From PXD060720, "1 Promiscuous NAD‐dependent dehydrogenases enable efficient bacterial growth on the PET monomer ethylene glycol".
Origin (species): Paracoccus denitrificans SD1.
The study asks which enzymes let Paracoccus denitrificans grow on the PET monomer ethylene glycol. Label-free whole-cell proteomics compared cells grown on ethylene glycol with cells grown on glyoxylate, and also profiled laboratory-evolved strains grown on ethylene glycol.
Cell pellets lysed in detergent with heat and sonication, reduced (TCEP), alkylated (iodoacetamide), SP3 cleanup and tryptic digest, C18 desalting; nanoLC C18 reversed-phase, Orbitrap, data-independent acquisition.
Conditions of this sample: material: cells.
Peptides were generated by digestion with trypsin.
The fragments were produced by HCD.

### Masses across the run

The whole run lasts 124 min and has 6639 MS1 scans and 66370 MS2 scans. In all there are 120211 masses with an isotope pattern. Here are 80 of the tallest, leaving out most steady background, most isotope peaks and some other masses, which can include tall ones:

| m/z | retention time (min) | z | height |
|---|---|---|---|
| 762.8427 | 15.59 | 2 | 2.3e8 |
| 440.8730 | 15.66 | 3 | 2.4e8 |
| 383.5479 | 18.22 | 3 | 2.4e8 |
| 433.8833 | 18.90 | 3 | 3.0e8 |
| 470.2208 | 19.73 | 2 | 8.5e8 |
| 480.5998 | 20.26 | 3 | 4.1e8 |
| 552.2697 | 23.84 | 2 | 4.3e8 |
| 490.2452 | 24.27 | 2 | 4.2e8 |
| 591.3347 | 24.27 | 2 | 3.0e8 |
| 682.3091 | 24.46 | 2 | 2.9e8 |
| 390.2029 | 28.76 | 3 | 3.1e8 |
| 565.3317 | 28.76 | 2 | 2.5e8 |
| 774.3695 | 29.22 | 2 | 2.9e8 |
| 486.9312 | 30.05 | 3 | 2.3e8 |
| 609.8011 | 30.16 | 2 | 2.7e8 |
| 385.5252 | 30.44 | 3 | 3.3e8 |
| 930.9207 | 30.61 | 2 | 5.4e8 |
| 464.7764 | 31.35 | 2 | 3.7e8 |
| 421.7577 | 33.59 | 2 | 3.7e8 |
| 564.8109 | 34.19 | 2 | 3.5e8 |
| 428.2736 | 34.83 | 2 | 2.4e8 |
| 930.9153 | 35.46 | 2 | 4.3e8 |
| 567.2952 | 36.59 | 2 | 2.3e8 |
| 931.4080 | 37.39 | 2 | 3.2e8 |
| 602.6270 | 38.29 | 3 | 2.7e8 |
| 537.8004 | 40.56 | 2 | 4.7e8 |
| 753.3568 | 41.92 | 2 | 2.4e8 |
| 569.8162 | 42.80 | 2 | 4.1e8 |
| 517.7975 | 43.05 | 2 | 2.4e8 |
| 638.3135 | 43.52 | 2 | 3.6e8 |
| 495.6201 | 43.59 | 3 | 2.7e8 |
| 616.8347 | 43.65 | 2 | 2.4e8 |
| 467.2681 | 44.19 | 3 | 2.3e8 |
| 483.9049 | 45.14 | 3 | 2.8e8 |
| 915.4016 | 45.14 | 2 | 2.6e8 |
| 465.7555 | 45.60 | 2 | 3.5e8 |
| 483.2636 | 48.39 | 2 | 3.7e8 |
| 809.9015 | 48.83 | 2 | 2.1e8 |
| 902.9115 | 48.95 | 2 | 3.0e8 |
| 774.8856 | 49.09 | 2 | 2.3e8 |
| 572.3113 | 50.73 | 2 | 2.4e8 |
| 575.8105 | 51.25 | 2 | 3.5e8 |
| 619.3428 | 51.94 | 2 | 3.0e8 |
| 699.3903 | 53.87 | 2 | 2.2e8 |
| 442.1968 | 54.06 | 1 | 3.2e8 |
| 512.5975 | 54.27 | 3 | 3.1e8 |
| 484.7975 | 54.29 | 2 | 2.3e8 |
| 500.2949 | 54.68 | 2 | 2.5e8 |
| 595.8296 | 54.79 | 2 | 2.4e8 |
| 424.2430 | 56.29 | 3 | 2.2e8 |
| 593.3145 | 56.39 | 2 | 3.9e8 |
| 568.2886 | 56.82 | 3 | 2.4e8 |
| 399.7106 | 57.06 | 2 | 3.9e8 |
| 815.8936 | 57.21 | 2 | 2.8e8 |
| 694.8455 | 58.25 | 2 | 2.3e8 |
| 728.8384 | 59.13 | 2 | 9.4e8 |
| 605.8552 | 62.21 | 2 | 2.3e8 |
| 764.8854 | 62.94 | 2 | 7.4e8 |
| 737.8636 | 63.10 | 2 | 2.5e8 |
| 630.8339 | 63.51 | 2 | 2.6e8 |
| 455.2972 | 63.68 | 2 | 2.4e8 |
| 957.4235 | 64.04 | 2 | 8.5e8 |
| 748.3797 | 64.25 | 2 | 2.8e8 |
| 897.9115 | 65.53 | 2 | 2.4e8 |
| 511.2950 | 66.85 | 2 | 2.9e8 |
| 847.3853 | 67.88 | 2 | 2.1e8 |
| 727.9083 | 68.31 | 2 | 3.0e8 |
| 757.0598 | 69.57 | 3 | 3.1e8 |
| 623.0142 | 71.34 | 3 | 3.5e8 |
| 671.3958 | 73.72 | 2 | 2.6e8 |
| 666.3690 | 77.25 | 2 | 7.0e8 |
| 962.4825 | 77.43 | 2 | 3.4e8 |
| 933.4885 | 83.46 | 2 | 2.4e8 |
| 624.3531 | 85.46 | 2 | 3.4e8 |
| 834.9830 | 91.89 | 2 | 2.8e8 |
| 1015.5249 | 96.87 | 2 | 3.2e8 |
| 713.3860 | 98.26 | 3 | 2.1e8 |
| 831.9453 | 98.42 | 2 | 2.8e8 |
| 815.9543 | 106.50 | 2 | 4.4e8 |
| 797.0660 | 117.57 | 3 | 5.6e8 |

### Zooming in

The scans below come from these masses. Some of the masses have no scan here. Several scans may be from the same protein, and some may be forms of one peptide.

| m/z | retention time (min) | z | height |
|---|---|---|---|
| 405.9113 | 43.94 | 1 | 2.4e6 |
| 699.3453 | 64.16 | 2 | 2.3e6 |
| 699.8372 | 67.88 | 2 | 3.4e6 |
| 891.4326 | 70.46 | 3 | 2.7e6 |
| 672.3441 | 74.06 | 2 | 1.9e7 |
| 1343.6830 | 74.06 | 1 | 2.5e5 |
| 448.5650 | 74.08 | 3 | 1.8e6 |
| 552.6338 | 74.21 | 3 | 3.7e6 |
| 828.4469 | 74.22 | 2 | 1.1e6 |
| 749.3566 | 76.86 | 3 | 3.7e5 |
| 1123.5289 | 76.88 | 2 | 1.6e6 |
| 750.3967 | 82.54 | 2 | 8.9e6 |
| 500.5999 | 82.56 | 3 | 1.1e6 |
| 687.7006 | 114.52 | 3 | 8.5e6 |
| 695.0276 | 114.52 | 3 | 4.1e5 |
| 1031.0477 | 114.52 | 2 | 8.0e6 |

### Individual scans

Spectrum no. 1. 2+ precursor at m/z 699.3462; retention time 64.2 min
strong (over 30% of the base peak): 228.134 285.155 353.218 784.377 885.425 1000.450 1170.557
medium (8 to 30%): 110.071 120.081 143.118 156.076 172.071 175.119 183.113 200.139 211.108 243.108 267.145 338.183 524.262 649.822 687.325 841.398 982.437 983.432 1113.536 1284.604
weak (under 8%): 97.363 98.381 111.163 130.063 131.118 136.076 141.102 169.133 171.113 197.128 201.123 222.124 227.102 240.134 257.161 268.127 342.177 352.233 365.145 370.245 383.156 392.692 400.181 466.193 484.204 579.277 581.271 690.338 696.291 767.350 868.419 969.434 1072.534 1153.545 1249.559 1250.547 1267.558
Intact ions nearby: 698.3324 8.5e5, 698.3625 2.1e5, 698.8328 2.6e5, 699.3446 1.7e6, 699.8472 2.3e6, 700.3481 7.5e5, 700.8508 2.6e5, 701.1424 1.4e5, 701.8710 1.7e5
Match: INGLDTPYWYR [secure, 99%]
Protein: Citrate (Pro-3S)-lyase (Pden_0799, A1B067)
Peak identities: 175.119 -> y1 | 338.183 -> y2 | 524.262 -> y3 | 687.325 -> y4 | 784.377 -> y5 | 392.692 -> y5²⁺ | 885.425 -> y6 | 1000.450 -> y7 | 1113.536 -> y8 | 1170.557 -> y9 | 1284.604 -> y10 | 228.134 -> b2 | 285.155 -> b3 | 767.350 -> y5-NH3 | 982.437 -> y7-H2O | 983.432 -> y7-NH3 | 211.108 -> b2-NH3 | 267.145 -> b3-H2O | 268.127 -> b3-NH3 | 200.139 -> a2 | 257.161 -> a3 | 690.338 -> prec-H2O²⁺ | 143.118 -> int. GL-CO | 171.113 -> int. GL | 172.071 -> int. NG | 400.181 -> int. NGLD | 136.076 -> imm(Y)

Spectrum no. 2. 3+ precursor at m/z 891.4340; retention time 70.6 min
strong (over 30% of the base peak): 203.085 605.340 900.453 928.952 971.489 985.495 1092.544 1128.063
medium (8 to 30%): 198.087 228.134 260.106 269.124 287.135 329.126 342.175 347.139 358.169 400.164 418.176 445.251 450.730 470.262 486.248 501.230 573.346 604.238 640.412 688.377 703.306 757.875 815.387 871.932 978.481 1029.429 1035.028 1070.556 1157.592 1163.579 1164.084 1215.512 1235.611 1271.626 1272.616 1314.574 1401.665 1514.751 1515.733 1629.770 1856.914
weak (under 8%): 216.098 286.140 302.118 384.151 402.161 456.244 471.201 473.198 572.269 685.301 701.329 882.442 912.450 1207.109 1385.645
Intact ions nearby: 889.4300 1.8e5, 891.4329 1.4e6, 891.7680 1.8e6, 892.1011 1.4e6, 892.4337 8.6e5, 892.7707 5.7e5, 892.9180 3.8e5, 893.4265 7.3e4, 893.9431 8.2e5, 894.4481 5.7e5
Match: MAGSAADVINLDLEDSVAPDDKAQAR [secure, 99%]
Protein: Citrate (Pro-3S)-lyase (Pden_0799, A1B067)
Peak identities: 445.251 -> y4 | 573.346 -> y5 | 688.377 -> y6 | 900.453 -> y8 | 450.730 -> y8²⁺ | 971.489 -> y9 | 486.248 -> y9²⁺ | 1070.556 -> y10 | 1157.592 -> y11 | 1272.616 -> y12 | 1401.665 -> y13 | 701.329 -> y13²⁺ | 1514.751 -> y14 | 757.875 -> y14²⁺ | 1629.770 -> y15 | 815.387 -> y15²⁺ | 871.932 -> y16²⁺ | 1856.914 -> y17 | 928.952 -> y17²⁺ | 985.495 -> y18²⁺ | 1035.028 -> y19²⁺ | 1092.544 -> y20²⁺ | 1128.063 -> y21²⁺ | 1163.579 -> y22²⁺ | 1235.611 -> y24²⁺ | 203.085 -> b2 | 260.106 -> b3 | 347.139 -> b4 | 418.176 -> b5 | 604.238 -> b7 | 703.306 -> b8 | 1271.626 -> b13 | 882.442 -> y8-H2O | 329.126 -> b4-H2O | 400.164 -> b5-H2O | 471.201 -> b6-H2O | 685.301 -> b8-H2O | 198.087 -> int. AGS-H2O | 216.098 -> int. AGS | 228.134 -> int. IN | 286.140 -> int. ADV | 287.135 -> int. AGSA | 456.244 -> int. INLD | 1164.084 -> y22²⁺ iso1

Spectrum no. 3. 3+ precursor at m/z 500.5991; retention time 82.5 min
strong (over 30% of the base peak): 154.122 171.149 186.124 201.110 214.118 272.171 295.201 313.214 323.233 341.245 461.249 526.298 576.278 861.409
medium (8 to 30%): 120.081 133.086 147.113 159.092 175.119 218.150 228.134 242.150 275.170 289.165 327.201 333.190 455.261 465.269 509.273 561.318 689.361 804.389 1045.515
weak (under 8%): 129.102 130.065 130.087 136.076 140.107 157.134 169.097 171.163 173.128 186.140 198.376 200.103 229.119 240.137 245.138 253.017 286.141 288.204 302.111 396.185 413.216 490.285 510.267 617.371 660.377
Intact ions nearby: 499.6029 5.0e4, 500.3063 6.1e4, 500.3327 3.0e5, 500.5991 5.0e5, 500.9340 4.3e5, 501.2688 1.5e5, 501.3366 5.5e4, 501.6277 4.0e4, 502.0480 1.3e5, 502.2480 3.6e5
Match: NVIQAIGDIDWGAK [secure, 99%]
Protein: Citrate (Pro-3S)-lyase (Pden_0799, A1B067)
Peak identities: 147.113 -> y1 | 218.150 -> y2 | 275.170 -> y3 | 461.249 -> y4 | 576.278 -> y5 | 689.361 -> y6 | 804.389 -> y7 | 861.409 -> y8 | 214.118 -> b2 | 327.201 -> b3 | 455.261 -> b4 | 526.298 -> b5 | 129.102 -> y1-H2O | 130.087 -> y1-NH3 | 509.273 -> b5-NH3 | 186.124 -> a2 | 200.103 -> int. QA | 229.119 -> int. DI | 242.150 -> int. IQ | 286.141 -> int. IGD | 302.111 -> int. DW | 159.092 -> imm(W)

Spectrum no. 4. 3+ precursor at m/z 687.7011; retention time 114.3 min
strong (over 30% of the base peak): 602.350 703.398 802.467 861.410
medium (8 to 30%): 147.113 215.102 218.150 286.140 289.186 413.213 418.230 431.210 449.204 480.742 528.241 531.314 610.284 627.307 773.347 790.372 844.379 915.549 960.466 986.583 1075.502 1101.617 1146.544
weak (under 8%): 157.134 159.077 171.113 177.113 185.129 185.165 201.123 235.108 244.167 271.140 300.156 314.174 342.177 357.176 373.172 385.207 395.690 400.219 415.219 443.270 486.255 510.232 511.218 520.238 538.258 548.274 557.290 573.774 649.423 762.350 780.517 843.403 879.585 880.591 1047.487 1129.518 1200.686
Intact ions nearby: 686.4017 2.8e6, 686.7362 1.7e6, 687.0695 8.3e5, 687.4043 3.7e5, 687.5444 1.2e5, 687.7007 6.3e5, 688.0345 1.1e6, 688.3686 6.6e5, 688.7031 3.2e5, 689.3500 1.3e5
Match: VGNAADVYAVDALVTAIEAAK [secure, 99%]
Protein: Citrate (Pro-3S)-lyase (Pden_0799, A1B067)
Peak identities: 147.113 -> y1 | 218.150 -> y2 | 289.186 -> y3 | 418.230 -> y4 | 531.314 -> y5 | 602.350 -> y6 | 703.398 -> y7 | 802.467 -> y8 | 915.549 -> y9 | 986.583 -> y10 | 1101.617 -> y11 | 1200.686 -> y12 | 271.140 -> b3 | 342.177 -> b4 | 413.213 -> b5 | 528.241 -> b6 | 627.307 -> b7 | 790.372 -> b8 | 861.410 -> b9 | 1075.502 -> b11 | 1146.544 -> b12 | 201.123 -> y2-NH3 | 400.219 -> y4-H2O | 510.232 -> b6-H2O | 511.218 -> b6-NH3 | 610.284 -> b7-NH3 | 773.347 -> b8-NH3 | 843.403 -> b9-H2O | 844.379 -> b9-NH3 | 1129.518 -> b12-NH3 | 157.134 -> int. AL-CO | 171.113 -> int. AV | 185.129 -> int. AL | 215.102 -> int. DV | 235.108 -> int. YA | 286.140 -> int. ADV | 300.156 -> int. DAL | 357.176 -> int. AADV | 385.207 -> int. AIEA | 415.219 -> int. TAIE | 449.204 -> int. ADVY

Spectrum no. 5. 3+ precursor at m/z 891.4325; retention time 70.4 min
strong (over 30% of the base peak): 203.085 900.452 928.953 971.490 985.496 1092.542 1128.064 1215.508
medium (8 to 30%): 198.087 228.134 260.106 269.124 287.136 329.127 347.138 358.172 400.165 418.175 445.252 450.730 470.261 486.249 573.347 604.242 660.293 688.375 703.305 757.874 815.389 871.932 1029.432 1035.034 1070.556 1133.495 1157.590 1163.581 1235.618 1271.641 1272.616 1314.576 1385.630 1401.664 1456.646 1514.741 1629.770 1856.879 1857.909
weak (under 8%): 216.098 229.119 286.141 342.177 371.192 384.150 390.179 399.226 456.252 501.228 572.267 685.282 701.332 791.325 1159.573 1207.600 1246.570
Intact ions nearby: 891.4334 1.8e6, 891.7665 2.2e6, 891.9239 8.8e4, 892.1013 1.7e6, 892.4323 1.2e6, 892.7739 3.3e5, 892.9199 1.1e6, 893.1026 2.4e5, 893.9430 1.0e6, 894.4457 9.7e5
Same precursor as scan 2 and at about the same time. Shared peaks include scan 2's y15²⁺, y16²⁺, y17²⁺, y18²⁺, y19²⁺, y20²⁺, y21²⁺ and y22²⁺.
Match: MAGSAADVINLDLEDSVAPDDKAQAR [secure, 99%]
Protein: Citrate (Pro-3S)-lyase (Pden_0799, A1B067)
Peak identities: 445.252 -> y4 | 573.347 -> y5 | 688.375 -> y6 | 900.452 -> y8 | 450.730 -> y8²⁺ | 971.490 -> y9 | 486.249 -> y9²⁺ | 1070.556 -> y10 | 1157.590 -> y11 | 1272.616 -> y12 | 1401.664 -> y13 | 701.332 -> y13²⁺ | 1514.741 -> y14 | 757.874 -> y14²⁺ | 1629.770 -> y15 | 815.389 -> y15²⁺ | 871.932 -> y16²⁺ | 928.953 -> y17²⁺ | 985.496 -> y18²⁺ | 1035.034 -> y19²⁺ | 1092.542 -> y20²⁺ | 1128.064 -> y21²⁺ | 1163.581 -> y22²⁺ | 203.085 -> b2 | 260.106 -> b3 | 347.138 -> b4 | 418.175 -> b5 | 604.242 -> b7 | 703.305 -> b8 | 1271.641 -> b13 | 329.127 -> b4-H2O | 400.165 -> b5-H2O | 390.179 -> a5 | 198.087 -> int. AGS-H2O | 216.098 -> int. AGS | 228.134 -> int. IN | 229.119 -> int. LD | 286.141 -> int. ADV | 287.136 -> int. AGSA | 399.226 -> int. ADVI

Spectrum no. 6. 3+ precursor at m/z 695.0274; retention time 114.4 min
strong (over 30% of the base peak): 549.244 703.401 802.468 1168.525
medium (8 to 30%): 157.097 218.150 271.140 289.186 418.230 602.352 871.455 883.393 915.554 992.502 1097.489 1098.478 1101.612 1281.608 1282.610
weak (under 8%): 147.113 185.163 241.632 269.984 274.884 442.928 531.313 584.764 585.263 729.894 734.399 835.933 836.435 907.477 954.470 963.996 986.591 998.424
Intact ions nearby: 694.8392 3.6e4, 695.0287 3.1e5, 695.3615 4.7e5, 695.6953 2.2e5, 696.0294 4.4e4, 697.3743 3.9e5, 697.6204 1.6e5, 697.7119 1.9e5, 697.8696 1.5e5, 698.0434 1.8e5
Compared with scan 4, this peptide measures about 21.98 Da heavier. The peaks in common include that scan's y4, y5, y6, y7, y8, y9, y10 and y11. Shifted by that mass: scan 4's b9 to 883.393, b11 to 1097.489, b12 to 1168.525.
Match: VGNAADVYAVDALVTAIEAAK and a sodium ion in place of a proton (+21.982 Da), position not fixed by the fragments [probable, 90%]
Protein: Citrate (Pro-3S)-lyase (Pden_0799, A1B067)
Peak identities: 147.113 -> y1 | 218.150 -> y2 | 289.186 -> y3 | 418.230 -> y4 | 531.313 -> y5 | 602.352 -> y6 | 703.401 -> y7 | 802.468 -> y8 | 915.554 -> y9 | 986.591 -> y10 | 1101.612 -> y11 | 835.933 -> y16²⁺ | 871.455 -> y17²⁺ | 963.996 -> y19²⁺ | 992.502 -> y20²⁺ | 157.097 -> b2 | 271.140 -> b3 | 883.393 -> b9 | 1097.489 -> b11 | 1168.525 -> b12 | 1281.608 -> b13 | 836.435 -> y16²⁺ iso1

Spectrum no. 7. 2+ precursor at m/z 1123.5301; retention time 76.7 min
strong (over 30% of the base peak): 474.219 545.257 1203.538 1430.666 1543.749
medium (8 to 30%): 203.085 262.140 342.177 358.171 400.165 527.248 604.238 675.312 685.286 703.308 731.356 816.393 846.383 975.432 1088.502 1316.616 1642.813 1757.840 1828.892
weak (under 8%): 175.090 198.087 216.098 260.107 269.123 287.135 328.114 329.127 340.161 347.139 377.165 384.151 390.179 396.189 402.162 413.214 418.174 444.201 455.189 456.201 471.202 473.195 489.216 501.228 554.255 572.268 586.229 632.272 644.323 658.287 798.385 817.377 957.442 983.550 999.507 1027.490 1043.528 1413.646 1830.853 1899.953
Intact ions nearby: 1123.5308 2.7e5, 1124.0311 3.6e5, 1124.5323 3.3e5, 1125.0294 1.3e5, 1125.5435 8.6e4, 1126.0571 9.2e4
Relative to scan 5, the neutral mass is about 426.23 Da lighter. Shared peaks include that scan's b2, b3, b4, b5, b7 and b8. Shifted by that mass: scan 5's y6 to 262.140 (y2 here), y8 to 474.219 (y4 here), y9 to 545.257 (y5 here), y10 to 644.323 (y6 here), y11 to 731.356 (y7 here).
Match: MAGSAADVINLDLEDSVAPDDK [secure, 99%]
Protein: Citrate (Pro-3S)-lyase (Pden_0799, A1B067)
Peak identities: 262.140 -> y2 | 377.165 -> y3 | 474.219 -> y4 | 545.257 -> y5 | 644.323 -> y6 | 731.356 -> y7 | 846.383 -> y8 | 975.432 -> y9 | 1088.502 -> y10 | 1203.538 -> y11 | 1316.616 -> y12 | 1430.666 -> y13 | 1543.749 -> y14 | 1642.813 -> y15 | 1757.840 -> y16 | 1828.892 -> y17 | 203.085 -> b2 | 260.107 -> b3 | 347.139 -> b4 | 418.174 -> b5 | 489.216 -> b6 | 604.238 -> b7 | 703.308 -> b8 | 816.393 -> b9 | 1043.528 -> b11 | 527.248 -> y5-H2O | 1413.646 -> y13-NH3 | 329.127 -> b4-H2O | 400.165 -> b5-H2O | 471.202 -> b6-H2O | 586.229 -> b7-H2O | 798.385 -> b9-H2O | 175.090 -> a2 | 390.179 -> a5 | 675.312 -> a8 | 198.087 -> int. AGS-H2O | 216.098 -> int. AGS | 287.135 -> int. AGSA | 328.114 -> int. PDD

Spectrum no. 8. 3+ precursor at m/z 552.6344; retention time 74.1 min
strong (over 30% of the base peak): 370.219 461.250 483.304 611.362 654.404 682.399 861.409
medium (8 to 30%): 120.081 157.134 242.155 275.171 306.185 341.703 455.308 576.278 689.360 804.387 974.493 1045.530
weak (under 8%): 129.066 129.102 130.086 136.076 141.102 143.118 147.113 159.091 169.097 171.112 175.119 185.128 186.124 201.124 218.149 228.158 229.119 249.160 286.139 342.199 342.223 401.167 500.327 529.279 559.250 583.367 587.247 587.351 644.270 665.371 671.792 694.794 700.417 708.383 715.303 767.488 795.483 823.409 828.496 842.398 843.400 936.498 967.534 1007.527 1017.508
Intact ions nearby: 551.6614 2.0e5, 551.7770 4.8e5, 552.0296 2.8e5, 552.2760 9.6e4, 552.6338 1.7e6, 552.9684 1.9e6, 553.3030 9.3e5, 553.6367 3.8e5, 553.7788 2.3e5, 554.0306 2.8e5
Relative to scan 3, this peptide measures about 156.11 Da heavier. The peaks in common include scan 3's y1, y2, y3, y4, y5, y6, y7 and y8. Shifted by that mass: that scan's b2 to 370.219 (b3 here), b3 to 483.304 (b4 here), b4 to 611.362 (b5 here), b5 to 682.399 (b6 here).
Match: RNVIQAIGDIDWGAK [secure, 99%]
Protein: Citrate (Pro-3S)-lyase (Pden_0799, A1B067)
Peak identities: 147.113 -> y1 | 218.149 -> y2 | 275.171 -> y3 | 461.250 -> y4 | 576.278 -> y5 | 689.360 -> y6 | 804.387 -> y7 | 861.409 -> y8 | 974.493 -> y9 | 1045.530 -> y10 | 370.219 -> b3 | 483.304 -> b4 | 242.155 -> b4²⁺ | 611.362 -> b5 | 306.185 -> b5²⁺ | 682.399 -> b6 | 341.703 -> b6²⁺ | 795.483 -> b7 | 967.534 -> b9 | 129.102 -> y1-H2O | 130.086 -> y1-NH3 | 201.124 -> y2-NH3 | 559.250 -> y5-NH3 | 843.400 -> y8-H2O | 665.371 -> b6-NH3 | 342.223 -> a3 | 455.308 -> a4 | 583.367 -> a5 | 654.404 -> a6 | 767.488 -> a7 | 129.066 -> int. GA | 143.118 -> int. IG-CO | 157.134 -> int. AI-CO | 171.112 -> int. IG | 185.128 -> int. AI | 229.119 -> int. DI | 286.139 -> int. IGD | 401.167 -> int. GDID | 159.091 -> imm(W)

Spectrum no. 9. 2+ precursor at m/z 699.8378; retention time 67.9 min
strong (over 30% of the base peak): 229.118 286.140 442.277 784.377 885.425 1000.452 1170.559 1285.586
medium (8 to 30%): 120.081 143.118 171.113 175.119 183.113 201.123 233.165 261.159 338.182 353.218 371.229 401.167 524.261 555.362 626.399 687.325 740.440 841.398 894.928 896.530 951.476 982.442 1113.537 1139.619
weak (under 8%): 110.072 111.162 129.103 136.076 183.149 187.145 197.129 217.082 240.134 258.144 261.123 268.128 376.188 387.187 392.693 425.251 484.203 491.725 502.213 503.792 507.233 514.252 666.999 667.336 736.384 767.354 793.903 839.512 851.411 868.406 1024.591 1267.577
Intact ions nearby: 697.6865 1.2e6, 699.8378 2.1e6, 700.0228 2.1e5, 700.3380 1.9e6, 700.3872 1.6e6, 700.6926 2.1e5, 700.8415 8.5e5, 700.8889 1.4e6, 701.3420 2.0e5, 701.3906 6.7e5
Against scan 1, the neutral mass is about 0.98 Da heavier. The peaks in common include that scan's y3, y4, y5, y5²⁺, y6, y7, y8 and y9. Shifted by that mass: that scan's b2 to 229.118, b3 to 286.140, y10 to 1285.586.
Match: IN[Deamidated]GLDTPYWYR [secure, 99%]
Protein: Citrate (Pro-3S)-lyase (Pden_0799, A1B067)
Peak identities: 175.119 -> y1 | 338.182 -> y2 | 524.261 -> y3 | 687.325 -> y4 | 784.377 -> y5 | 392.693 -> y5²⁺ | 885.425 -> y6 | 1000.452 -> y7 | 1113.537 -> y8 | 1170.559 -> y9 | 1285.586 -> y10 | 229.118 -> b2 | 286.140 -> b3 | 514.252 -> b5 | 507.233 -> y3-NH3 | 767.354 -> y5-NH3 | 868.406 -> y6-NH3 | 982.442 -> y7-H2O | 491.725 -> y7-H2O²⁺ | 1267.577 -> y10-H2O | 268.128 -> b3-H2O | 201.123 -> a2 | 258.144 -> a3 | 143.118 -> int. GL-CO | 171.113 -> int. GL | 217.082 -> int. DT | 261.123 -> int. PY | 387.187 -> int. GLDT | 401.167 -> int. N[Deamidated]GLD | 136.076 -> imm(Y)

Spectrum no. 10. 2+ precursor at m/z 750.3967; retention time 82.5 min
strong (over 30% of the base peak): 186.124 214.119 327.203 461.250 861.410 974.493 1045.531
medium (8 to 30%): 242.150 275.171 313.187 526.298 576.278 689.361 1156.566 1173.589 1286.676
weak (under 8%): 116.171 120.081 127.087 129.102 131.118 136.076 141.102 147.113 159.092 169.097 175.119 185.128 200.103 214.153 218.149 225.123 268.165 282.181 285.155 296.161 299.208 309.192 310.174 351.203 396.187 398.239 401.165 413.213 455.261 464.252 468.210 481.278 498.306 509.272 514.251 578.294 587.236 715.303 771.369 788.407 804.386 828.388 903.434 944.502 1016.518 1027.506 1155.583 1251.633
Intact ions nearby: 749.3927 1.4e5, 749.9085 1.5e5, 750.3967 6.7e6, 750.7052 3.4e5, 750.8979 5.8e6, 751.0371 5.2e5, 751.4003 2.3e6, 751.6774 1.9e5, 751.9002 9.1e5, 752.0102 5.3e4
The same neutral mass as scan 3, at another charge and at about the same time. Recurring here: that scan's y1, y2, y3, y4, y5, y6, y7 and y8.
Match: NVIQAIGDIDWGAK [secure, 99%]
Protein: Citrate (Pro-3S)-lyase (Pden_0799, A1B067)
Peak identities: 147.113 -> y1 | 218.149 -> y2 | 275.171 -> y3 | 461.250 -> y4 | 576.278 -> y5 | 689.361 -> y6 | 804.386 -> y7 | 861.410 -> y8 | 974.493 -> y9 | 1045.531 -> y10 | 1173.589 -> y11 | 1286.676 -> y12 | 214.119 -> b2 | 327.203 -> b3 | 455.261 -> b4 | 526.298 -> b5 | 129.102 -> y1-H2O | 1155.583 -> y11-H2O | 1156.566 -> y11-NH3 | 578.294 -> y11-H2O²⁺ | 309.192 -> b3-H2O | 310.174 -> b3-NH3 | 509.272 -> b5-NH3 | 186.124 -> a2 | 299.208 -> a3 | 498.306 -> a5 | 185.128 -> int. AI | 200.103 -> int. QA | 214.153 -> int. IQ-CO | 242.150 -> int. IQ | 313.187 -> int. IQA | 401.165 -> int. GDID | 159.092 -> imm(W)

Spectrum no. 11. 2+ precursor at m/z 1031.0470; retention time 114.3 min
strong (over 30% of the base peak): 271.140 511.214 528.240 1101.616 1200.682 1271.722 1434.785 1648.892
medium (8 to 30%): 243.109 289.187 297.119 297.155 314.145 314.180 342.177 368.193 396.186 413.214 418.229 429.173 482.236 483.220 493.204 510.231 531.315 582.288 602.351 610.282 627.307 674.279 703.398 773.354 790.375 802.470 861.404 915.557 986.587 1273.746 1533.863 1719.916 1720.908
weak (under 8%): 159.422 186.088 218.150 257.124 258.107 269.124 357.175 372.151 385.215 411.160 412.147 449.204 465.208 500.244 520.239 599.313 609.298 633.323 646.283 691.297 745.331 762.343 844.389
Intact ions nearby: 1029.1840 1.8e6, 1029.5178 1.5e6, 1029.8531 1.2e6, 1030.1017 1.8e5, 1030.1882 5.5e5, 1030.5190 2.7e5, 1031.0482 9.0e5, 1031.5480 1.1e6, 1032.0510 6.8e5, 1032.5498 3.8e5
Same neutral mass as scan 4, at another charge and at about the same time. Recurring here: that scan's y5, y6, y7, y8, y9, y10, y11 and y12.
Match: VGNAADVYAVDALVTAIEAAK [secure, 99%]
Protein: Citrate (Pro-3S)-lyase (Pden_0799, A1B067)
Peak identities: 218.150 -> y2 | 289.187 -> y3 | 418.229 -> y4 | 531.315 -> y5 | 602.351 -> y6 | 703.398 -> y7 | 802.470 -> y8 | 915.557 -> y9 | 986.587 -> y10 | 1101.616 -> y11 | 1200.682 -> y12 | 1271.722 -> y13 | 1434.785 -> y14 | 1533.863 -> y15 | 1648.892 -> y16 | 1719.916 -> y17 | 271.140 -> b3 | 342.177 -> b4 | 413.214 -> b5 | 528.240 -> b6 | 627.307 -> b7 | 790.375 -> b8 | 861.404 -> b9 | 396.186 -> b5-NH3 | 510.231 -> b6-H2O | 511.214 -> b6-NH3 | 609.298 -> b7-H2O | 610.282 -> b7-NH3 | 844.389 -> b9-NH3 | 314.180 -> a4 | 500.244 -> a6 | 599.313 -> a7 | 186.088 -> int. NA | 243.109 -> int. GNA | 257.124 -> int. NAA | 258.107 -> int. AAD | 314.145 -> int. GNAA | 357.175 -> int. AADV | 372.151 -> int. NAAD | 449.204 -> int. ADVY | 1720.908 -> y17 iso1

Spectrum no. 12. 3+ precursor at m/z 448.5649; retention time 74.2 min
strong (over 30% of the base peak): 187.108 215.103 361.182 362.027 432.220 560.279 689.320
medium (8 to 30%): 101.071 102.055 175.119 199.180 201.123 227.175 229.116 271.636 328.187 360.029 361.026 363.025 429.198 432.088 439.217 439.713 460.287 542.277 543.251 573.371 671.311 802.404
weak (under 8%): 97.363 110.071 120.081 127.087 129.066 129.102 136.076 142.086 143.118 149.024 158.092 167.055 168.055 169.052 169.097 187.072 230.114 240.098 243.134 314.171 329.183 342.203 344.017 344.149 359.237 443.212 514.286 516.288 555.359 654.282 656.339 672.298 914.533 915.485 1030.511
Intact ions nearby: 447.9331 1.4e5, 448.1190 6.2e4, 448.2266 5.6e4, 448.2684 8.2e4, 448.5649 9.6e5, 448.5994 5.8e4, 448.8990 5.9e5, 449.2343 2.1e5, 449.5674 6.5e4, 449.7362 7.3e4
Match: DVVDLLEQAGER [secure, 99%]
Protein: Citrate (Pro-3S)-lyase (Pden_0799, A1B067)
Peak identities: 175.119 -> y1 | 361.182 -> y3 | 432.220 -> y4 | 560.279 -> y5 | 689.320 -> y6 | 802.404 -> y7 | 915.485 -> y8 | 1030.511 -> y9 | 215.103 -> b2 | 314.171 -> b3 | 429.198 -> b4 | 542.277 -> b5 | 158.092 -> y1-NH3 | 543.251 -> y5-NH3 | 271.636 -> y5-H2O²⁺ | 671.311 -> y6-H2O | 672.298 -> y6-NH3 | 187.108 -> a2 | 514.286 -> a5 | 129.066 -> int. AG | 187.072 -> int. GE | 199.180 -> int. LL-CO | 201.123 -> int. DL-CO | 227.175 -> int. LL | 229.116 -> int. DL | 243.134 -> int. LE | 328.187 -> int. VDL | 342.203 -> int. DLL | 101.071 -> imm(Q) | 102.055 -> imm(E)
Probably mixed in: VSAAVGGNLLTALR, 3+, precursor 447.93. Ions: 329.183 -> b4 | 359.237 -> y3 | 460.287 -> y4 | 573.371 -> y5 | 656.339 -> b8

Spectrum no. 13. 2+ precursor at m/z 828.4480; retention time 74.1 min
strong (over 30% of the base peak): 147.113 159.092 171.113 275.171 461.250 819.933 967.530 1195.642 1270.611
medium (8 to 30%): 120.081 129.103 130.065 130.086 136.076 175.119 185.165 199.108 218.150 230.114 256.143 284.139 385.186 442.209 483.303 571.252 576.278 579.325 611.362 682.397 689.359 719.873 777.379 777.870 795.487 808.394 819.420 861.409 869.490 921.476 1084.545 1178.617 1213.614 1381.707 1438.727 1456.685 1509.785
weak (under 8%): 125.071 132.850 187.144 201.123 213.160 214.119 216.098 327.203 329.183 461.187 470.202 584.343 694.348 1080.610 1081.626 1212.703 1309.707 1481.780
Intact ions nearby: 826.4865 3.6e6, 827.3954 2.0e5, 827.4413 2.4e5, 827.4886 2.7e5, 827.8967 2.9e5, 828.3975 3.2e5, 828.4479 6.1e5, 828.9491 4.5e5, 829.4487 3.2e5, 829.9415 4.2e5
Same neutral mass as scan 8, at another charge and at about the same time. Recurring here: that scan's b9, y1, y2, y3, y4, y5, y6 and y8.
Match: RNVIQAIGDIDWGAK [secure, 99%]
Protein: Citrate (Pro-3S)-lyase (Pden_0799, A1B067)
Peak identities: 147.113 -> y1 | 218.150 -> y2 | 275.171 -> y3 | 461.250 -> y4 | 576.278 -> y5 | 689.359 -> y6 | 861.409 -> y8 | 483.303 -> b4 | 611.362 -> b5 | 682.397 -> b6 | 795.487 -> b7 | 967.530 -> b9 | 1080.610 -> b10 | 1195.642 -> b11 | 1381.707 -> b12 | 1438.727 -> b13 | 719.873 -> b13²⁺ | 1509.785 -> b14 | 129.103 -> y1-H2O | 130.086 -> y1-NH3 | 201.123 -> y2-NH3 | 1481.780 -> y14-H2O | 1178.617 -> b11-NH3 | 819.933 -> prec-NH3²⁺ | 171.113 -> int. IG | 185.165 -> int. VI-CO | 213.160 -> int. VI | 214.119 -> int. NV | 327.203 -> int. NVI | 159.092 -> imm(W)

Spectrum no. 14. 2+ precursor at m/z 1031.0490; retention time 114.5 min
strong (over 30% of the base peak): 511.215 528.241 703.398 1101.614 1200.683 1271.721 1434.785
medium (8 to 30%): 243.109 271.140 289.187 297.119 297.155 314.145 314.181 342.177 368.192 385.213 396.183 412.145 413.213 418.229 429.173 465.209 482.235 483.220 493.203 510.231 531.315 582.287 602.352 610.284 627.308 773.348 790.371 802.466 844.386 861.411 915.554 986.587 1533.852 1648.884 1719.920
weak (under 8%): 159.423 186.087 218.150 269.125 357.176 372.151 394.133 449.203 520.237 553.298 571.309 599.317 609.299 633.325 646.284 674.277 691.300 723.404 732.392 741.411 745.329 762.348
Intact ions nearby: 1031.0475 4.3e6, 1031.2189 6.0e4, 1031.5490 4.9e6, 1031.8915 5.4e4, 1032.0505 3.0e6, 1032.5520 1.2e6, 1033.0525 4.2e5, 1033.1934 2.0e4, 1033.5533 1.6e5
The same neutral mass as scan 4, at another charge and at about the same time. Shared peaks include scan 4's y5, y6, y7, y8, y9, y10, y11 and y12.
Match: VGNAADVYAVDALVTAIEAAK [secure, 99%]
Protein: Citrate (Pro-3S)-lyase (Pden_0799, A1B067)
Peak identities: 218.150 -> y2 | 289.187 -> y3 | 418.229 -> y4 | 531.315 -> y5 | 602.352 -> y6 | 703.398 -> y7 | 802.466 -> y8 | 915.554 -> y9 | 986.587 -> y10 | 1101.614 -> y11 | 1200.683 -> y12 | 1271.721 -> y13 | 1434.785 -> y14 | 1533.852 -> y15 | 1648.884 -> y16 | 1719.920 -> y17 | 271.140 -> b3 | 342.177 -> b4 | 413.213 -> b5 | 528.241 -> b6 | 627.308 -> b7 | 790.371 -> b8 | 861.411 -> b9 | 396.183 -> b5-NH3 | 510.231 -> b6-H2O | 511.215 -> b6-NH3 | 609.299 -> b7-H2O | 610.284 -> b7-NH3 | 773.348 -> b8-NH3 | 844.386 -> b9-NH3 | 314.181 -> a4 | 599.317 -> a7 | 186.087 -> int. NA | 243.109 -> int. GNA | 314.145 -> int. GNAA | 357.176 -> int. AADV | 372.151 -> int. NAAD | 449.203 -> int. ADVY

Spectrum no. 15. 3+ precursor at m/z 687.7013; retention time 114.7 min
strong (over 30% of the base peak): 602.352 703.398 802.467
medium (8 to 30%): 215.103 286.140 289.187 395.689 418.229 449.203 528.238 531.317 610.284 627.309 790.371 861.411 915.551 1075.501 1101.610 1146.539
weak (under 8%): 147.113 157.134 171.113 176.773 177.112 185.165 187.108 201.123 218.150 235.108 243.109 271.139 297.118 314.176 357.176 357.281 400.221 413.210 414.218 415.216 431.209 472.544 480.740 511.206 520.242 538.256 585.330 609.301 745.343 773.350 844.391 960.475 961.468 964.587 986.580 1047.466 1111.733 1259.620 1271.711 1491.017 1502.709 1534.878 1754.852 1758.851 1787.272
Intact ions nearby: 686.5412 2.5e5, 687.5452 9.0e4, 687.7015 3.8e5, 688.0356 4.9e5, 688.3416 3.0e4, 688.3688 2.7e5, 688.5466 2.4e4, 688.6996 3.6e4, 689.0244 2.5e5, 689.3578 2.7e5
The same precursor as scan 4 and at about the same time. Recurring here: that scan's y4, y5, y6, y7, y8, y9, y10 and y11.
Match: VGNAADVYAVDALVTAIEAAK [secure, 99%]
Protein: Citrate (Pro-3S)-lyase (Pden_0799, A1B067)
Peak identities: 147.113 -> y1 | 218.150 -> y2 | 289.187 -> y3 | 418.229 -> y4 | 531.317 -> y5 | 602.352 -> y6 | 703.398 -> y7 | 802.467 -> y8 | 915.551 -> y9 | 986.580 -> y10 | 1101.610 -> y11 | 1271.711 -> y13 | 271.139 -> b3 | 413.210 -> b5 | 528.238 -> b6 | 627.309 -> b7 | 790.371 -> b8 | 861.411 -> b9 | 960.475 -> b10 | 1075.501 -> b11 | 1146.539 -> b12 | 1259.620 -> b13 | 201.123 -> y2-NH3 | 400.221 -> y4-H2O | 585.330 -> y6-NH3 | 511.206 -> b6-NH3 | 609.301 -> b7-H2O | 610.284 -> b7-NH3 | 773.350 -> b8-NH3 | 844.391 -> b9-NH3 | 171.113 -> int. AV | 187.108 -> int. DV-CO | 215.103 -> int. DV | 235.108 -> int. YA | 243.109 -> int. GNA | 286.140 -> int. ADV | 357.176 -> int. AADV | 415.216 -> int. TAIE | 449.203 -> int. ADVY

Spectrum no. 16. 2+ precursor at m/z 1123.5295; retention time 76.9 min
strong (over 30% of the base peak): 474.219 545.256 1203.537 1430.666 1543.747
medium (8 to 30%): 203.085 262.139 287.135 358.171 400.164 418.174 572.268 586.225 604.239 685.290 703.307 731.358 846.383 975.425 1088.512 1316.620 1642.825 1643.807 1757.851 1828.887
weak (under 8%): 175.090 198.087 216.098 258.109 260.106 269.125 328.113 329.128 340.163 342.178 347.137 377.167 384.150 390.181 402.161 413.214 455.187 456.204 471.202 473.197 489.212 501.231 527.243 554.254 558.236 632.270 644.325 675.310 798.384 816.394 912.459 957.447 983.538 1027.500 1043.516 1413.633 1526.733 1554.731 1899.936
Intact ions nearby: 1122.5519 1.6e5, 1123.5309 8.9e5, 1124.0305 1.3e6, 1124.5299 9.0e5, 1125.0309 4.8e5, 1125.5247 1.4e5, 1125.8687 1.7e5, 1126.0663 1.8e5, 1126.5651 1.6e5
The same precursor as scan 7 and at about the same time. Shared peaks include scan 7's y10, y11, y12, y13, y14, y15, y16 and y17.
Match: MAGSAADVINLDLEDSVAPDDK [secure, 99%]
Protein: Citrate (Pro-3S)-lyase (Pden_0799, A1B067)
Peak identities: 262.139 -> y2 | 377.167 -> y3 | 474.219 -> y4 | 545.256 -> y5 | 644.325 -> y6 | 731.358 -> y7 | 846.383 -> y8 | 975.425 -> y9 | 1088.512 -> y10 | 1203.537 -> y11 | 1316.620 -> y12 | 1430.666 -> y13 | 1543.747 -> y14 | 1642.825 -> y15 | 1757.851 -> y16 | 1828.887 -> y17 | 203.085 -> b2 | 260.106 -> b3 | 347.137 -> b4 | 418.174 -> b5 | 489.212 -> b6 | 604.239 -> b7 | 703.307 -> b8 | 816.394 -> b9 | 1043.516 -> b11 | 456.204 -> y4-H2O | 527.243 -> y5-H2O | 1413.633 -> y13-NH3 | 1526.733 -> y14-NH3 | 329.128 -> b4-H2O | 400.164 -> b5-H2O | 471.202 -> b6-H2O | 586.225 -> b7-H2O | 685.290 -> b8-H2O | 798.384 -> b9-H2O | 175.090 -> a2 | 390.181 -> a5 | 675.310 -> a8 | 198.087 -> int. AGS-H2O | 216.098 -> int. AGS | 258.109 -> int. AAD | 287.135 -> int. AGSA | 328.113 -> int. PDD

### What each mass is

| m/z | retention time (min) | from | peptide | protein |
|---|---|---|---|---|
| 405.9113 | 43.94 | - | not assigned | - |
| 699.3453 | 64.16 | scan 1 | INGLDTPYWYR | Citrate (Pro-3S)-lyase (A1B067) |
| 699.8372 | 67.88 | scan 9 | IN[Deamidated]GLDTPYWYR | Citrate (Pro-3S)-lyase (A1B067) |
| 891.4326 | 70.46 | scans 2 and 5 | MAGSAADVINLDLEDSVAPDDKAQAR | Citrate (Pro-3S)-lyase (A1B067) |
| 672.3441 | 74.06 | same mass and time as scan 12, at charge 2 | DVVDLLEQAGER | Citrate (Pro-3S)-lyase (A1B067) |
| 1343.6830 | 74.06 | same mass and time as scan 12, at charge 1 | DVVDLLEQAGER | Citrate (Pro-3S)-lyase (A1B067) |
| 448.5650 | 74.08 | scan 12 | DVVDLLEQAGER | Citrate (Pro-3S)-lyase (A1B067) |
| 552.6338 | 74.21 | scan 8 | RNVIQAIGDIDWGAK | Citrate (Pro-3S)-lyase (A1B067) |
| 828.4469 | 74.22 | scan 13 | RNVIQAIGDIDWGAK | Citrate (Pro-3S)-lyase (A1B067) |
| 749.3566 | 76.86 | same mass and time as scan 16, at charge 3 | MAGSAADVINLDLEDSVAPDDK | Citrate (Pro-3S)-lyase (A1B067) |
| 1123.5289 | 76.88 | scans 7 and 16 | MAGSAADVINLDLEDSVAPDDK | Citrate (Pro-3S)-lyase (A1B067) |
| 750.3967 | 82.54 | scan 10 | NVIQAIGDIDWGAK | Citrate (Pro-3S)-lyase (A1B067) |
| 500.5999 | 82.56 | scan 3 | NVIQAIGDIDWGAK | Citrate (Pro-3S)-lyase (A1B067) |
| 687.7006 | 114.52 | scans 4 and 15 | VGNAADVYAVDALVTAIEAAK | Citrate (Pro-3S)-lyase (A1B067) |
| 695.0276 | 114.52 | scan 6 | VGNAADVYAVDALVTAIEAAK, carrying a sodium ion in place of a proton (+21.982 Da) at an undetermined site | Citrate (Pro-3S)-lyase (A1B067) |
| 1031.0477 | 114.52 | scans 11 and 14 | VGNAADVYAVDALVTAIEAAK | Citrate (Pro-3S)-lyase (A1B067) |

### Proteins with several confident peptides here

- Scans 1, 2, 3, 4, 5, 6, 7, 8, 9, 10, 11, 12, 13, 14, 15 and 16: 7 peptides of Citrate (Pro-3S)-lyase (Pden_0799, A1B067). These scans cover residues 54-94, 100-122 and 131-151 of its 341 residues.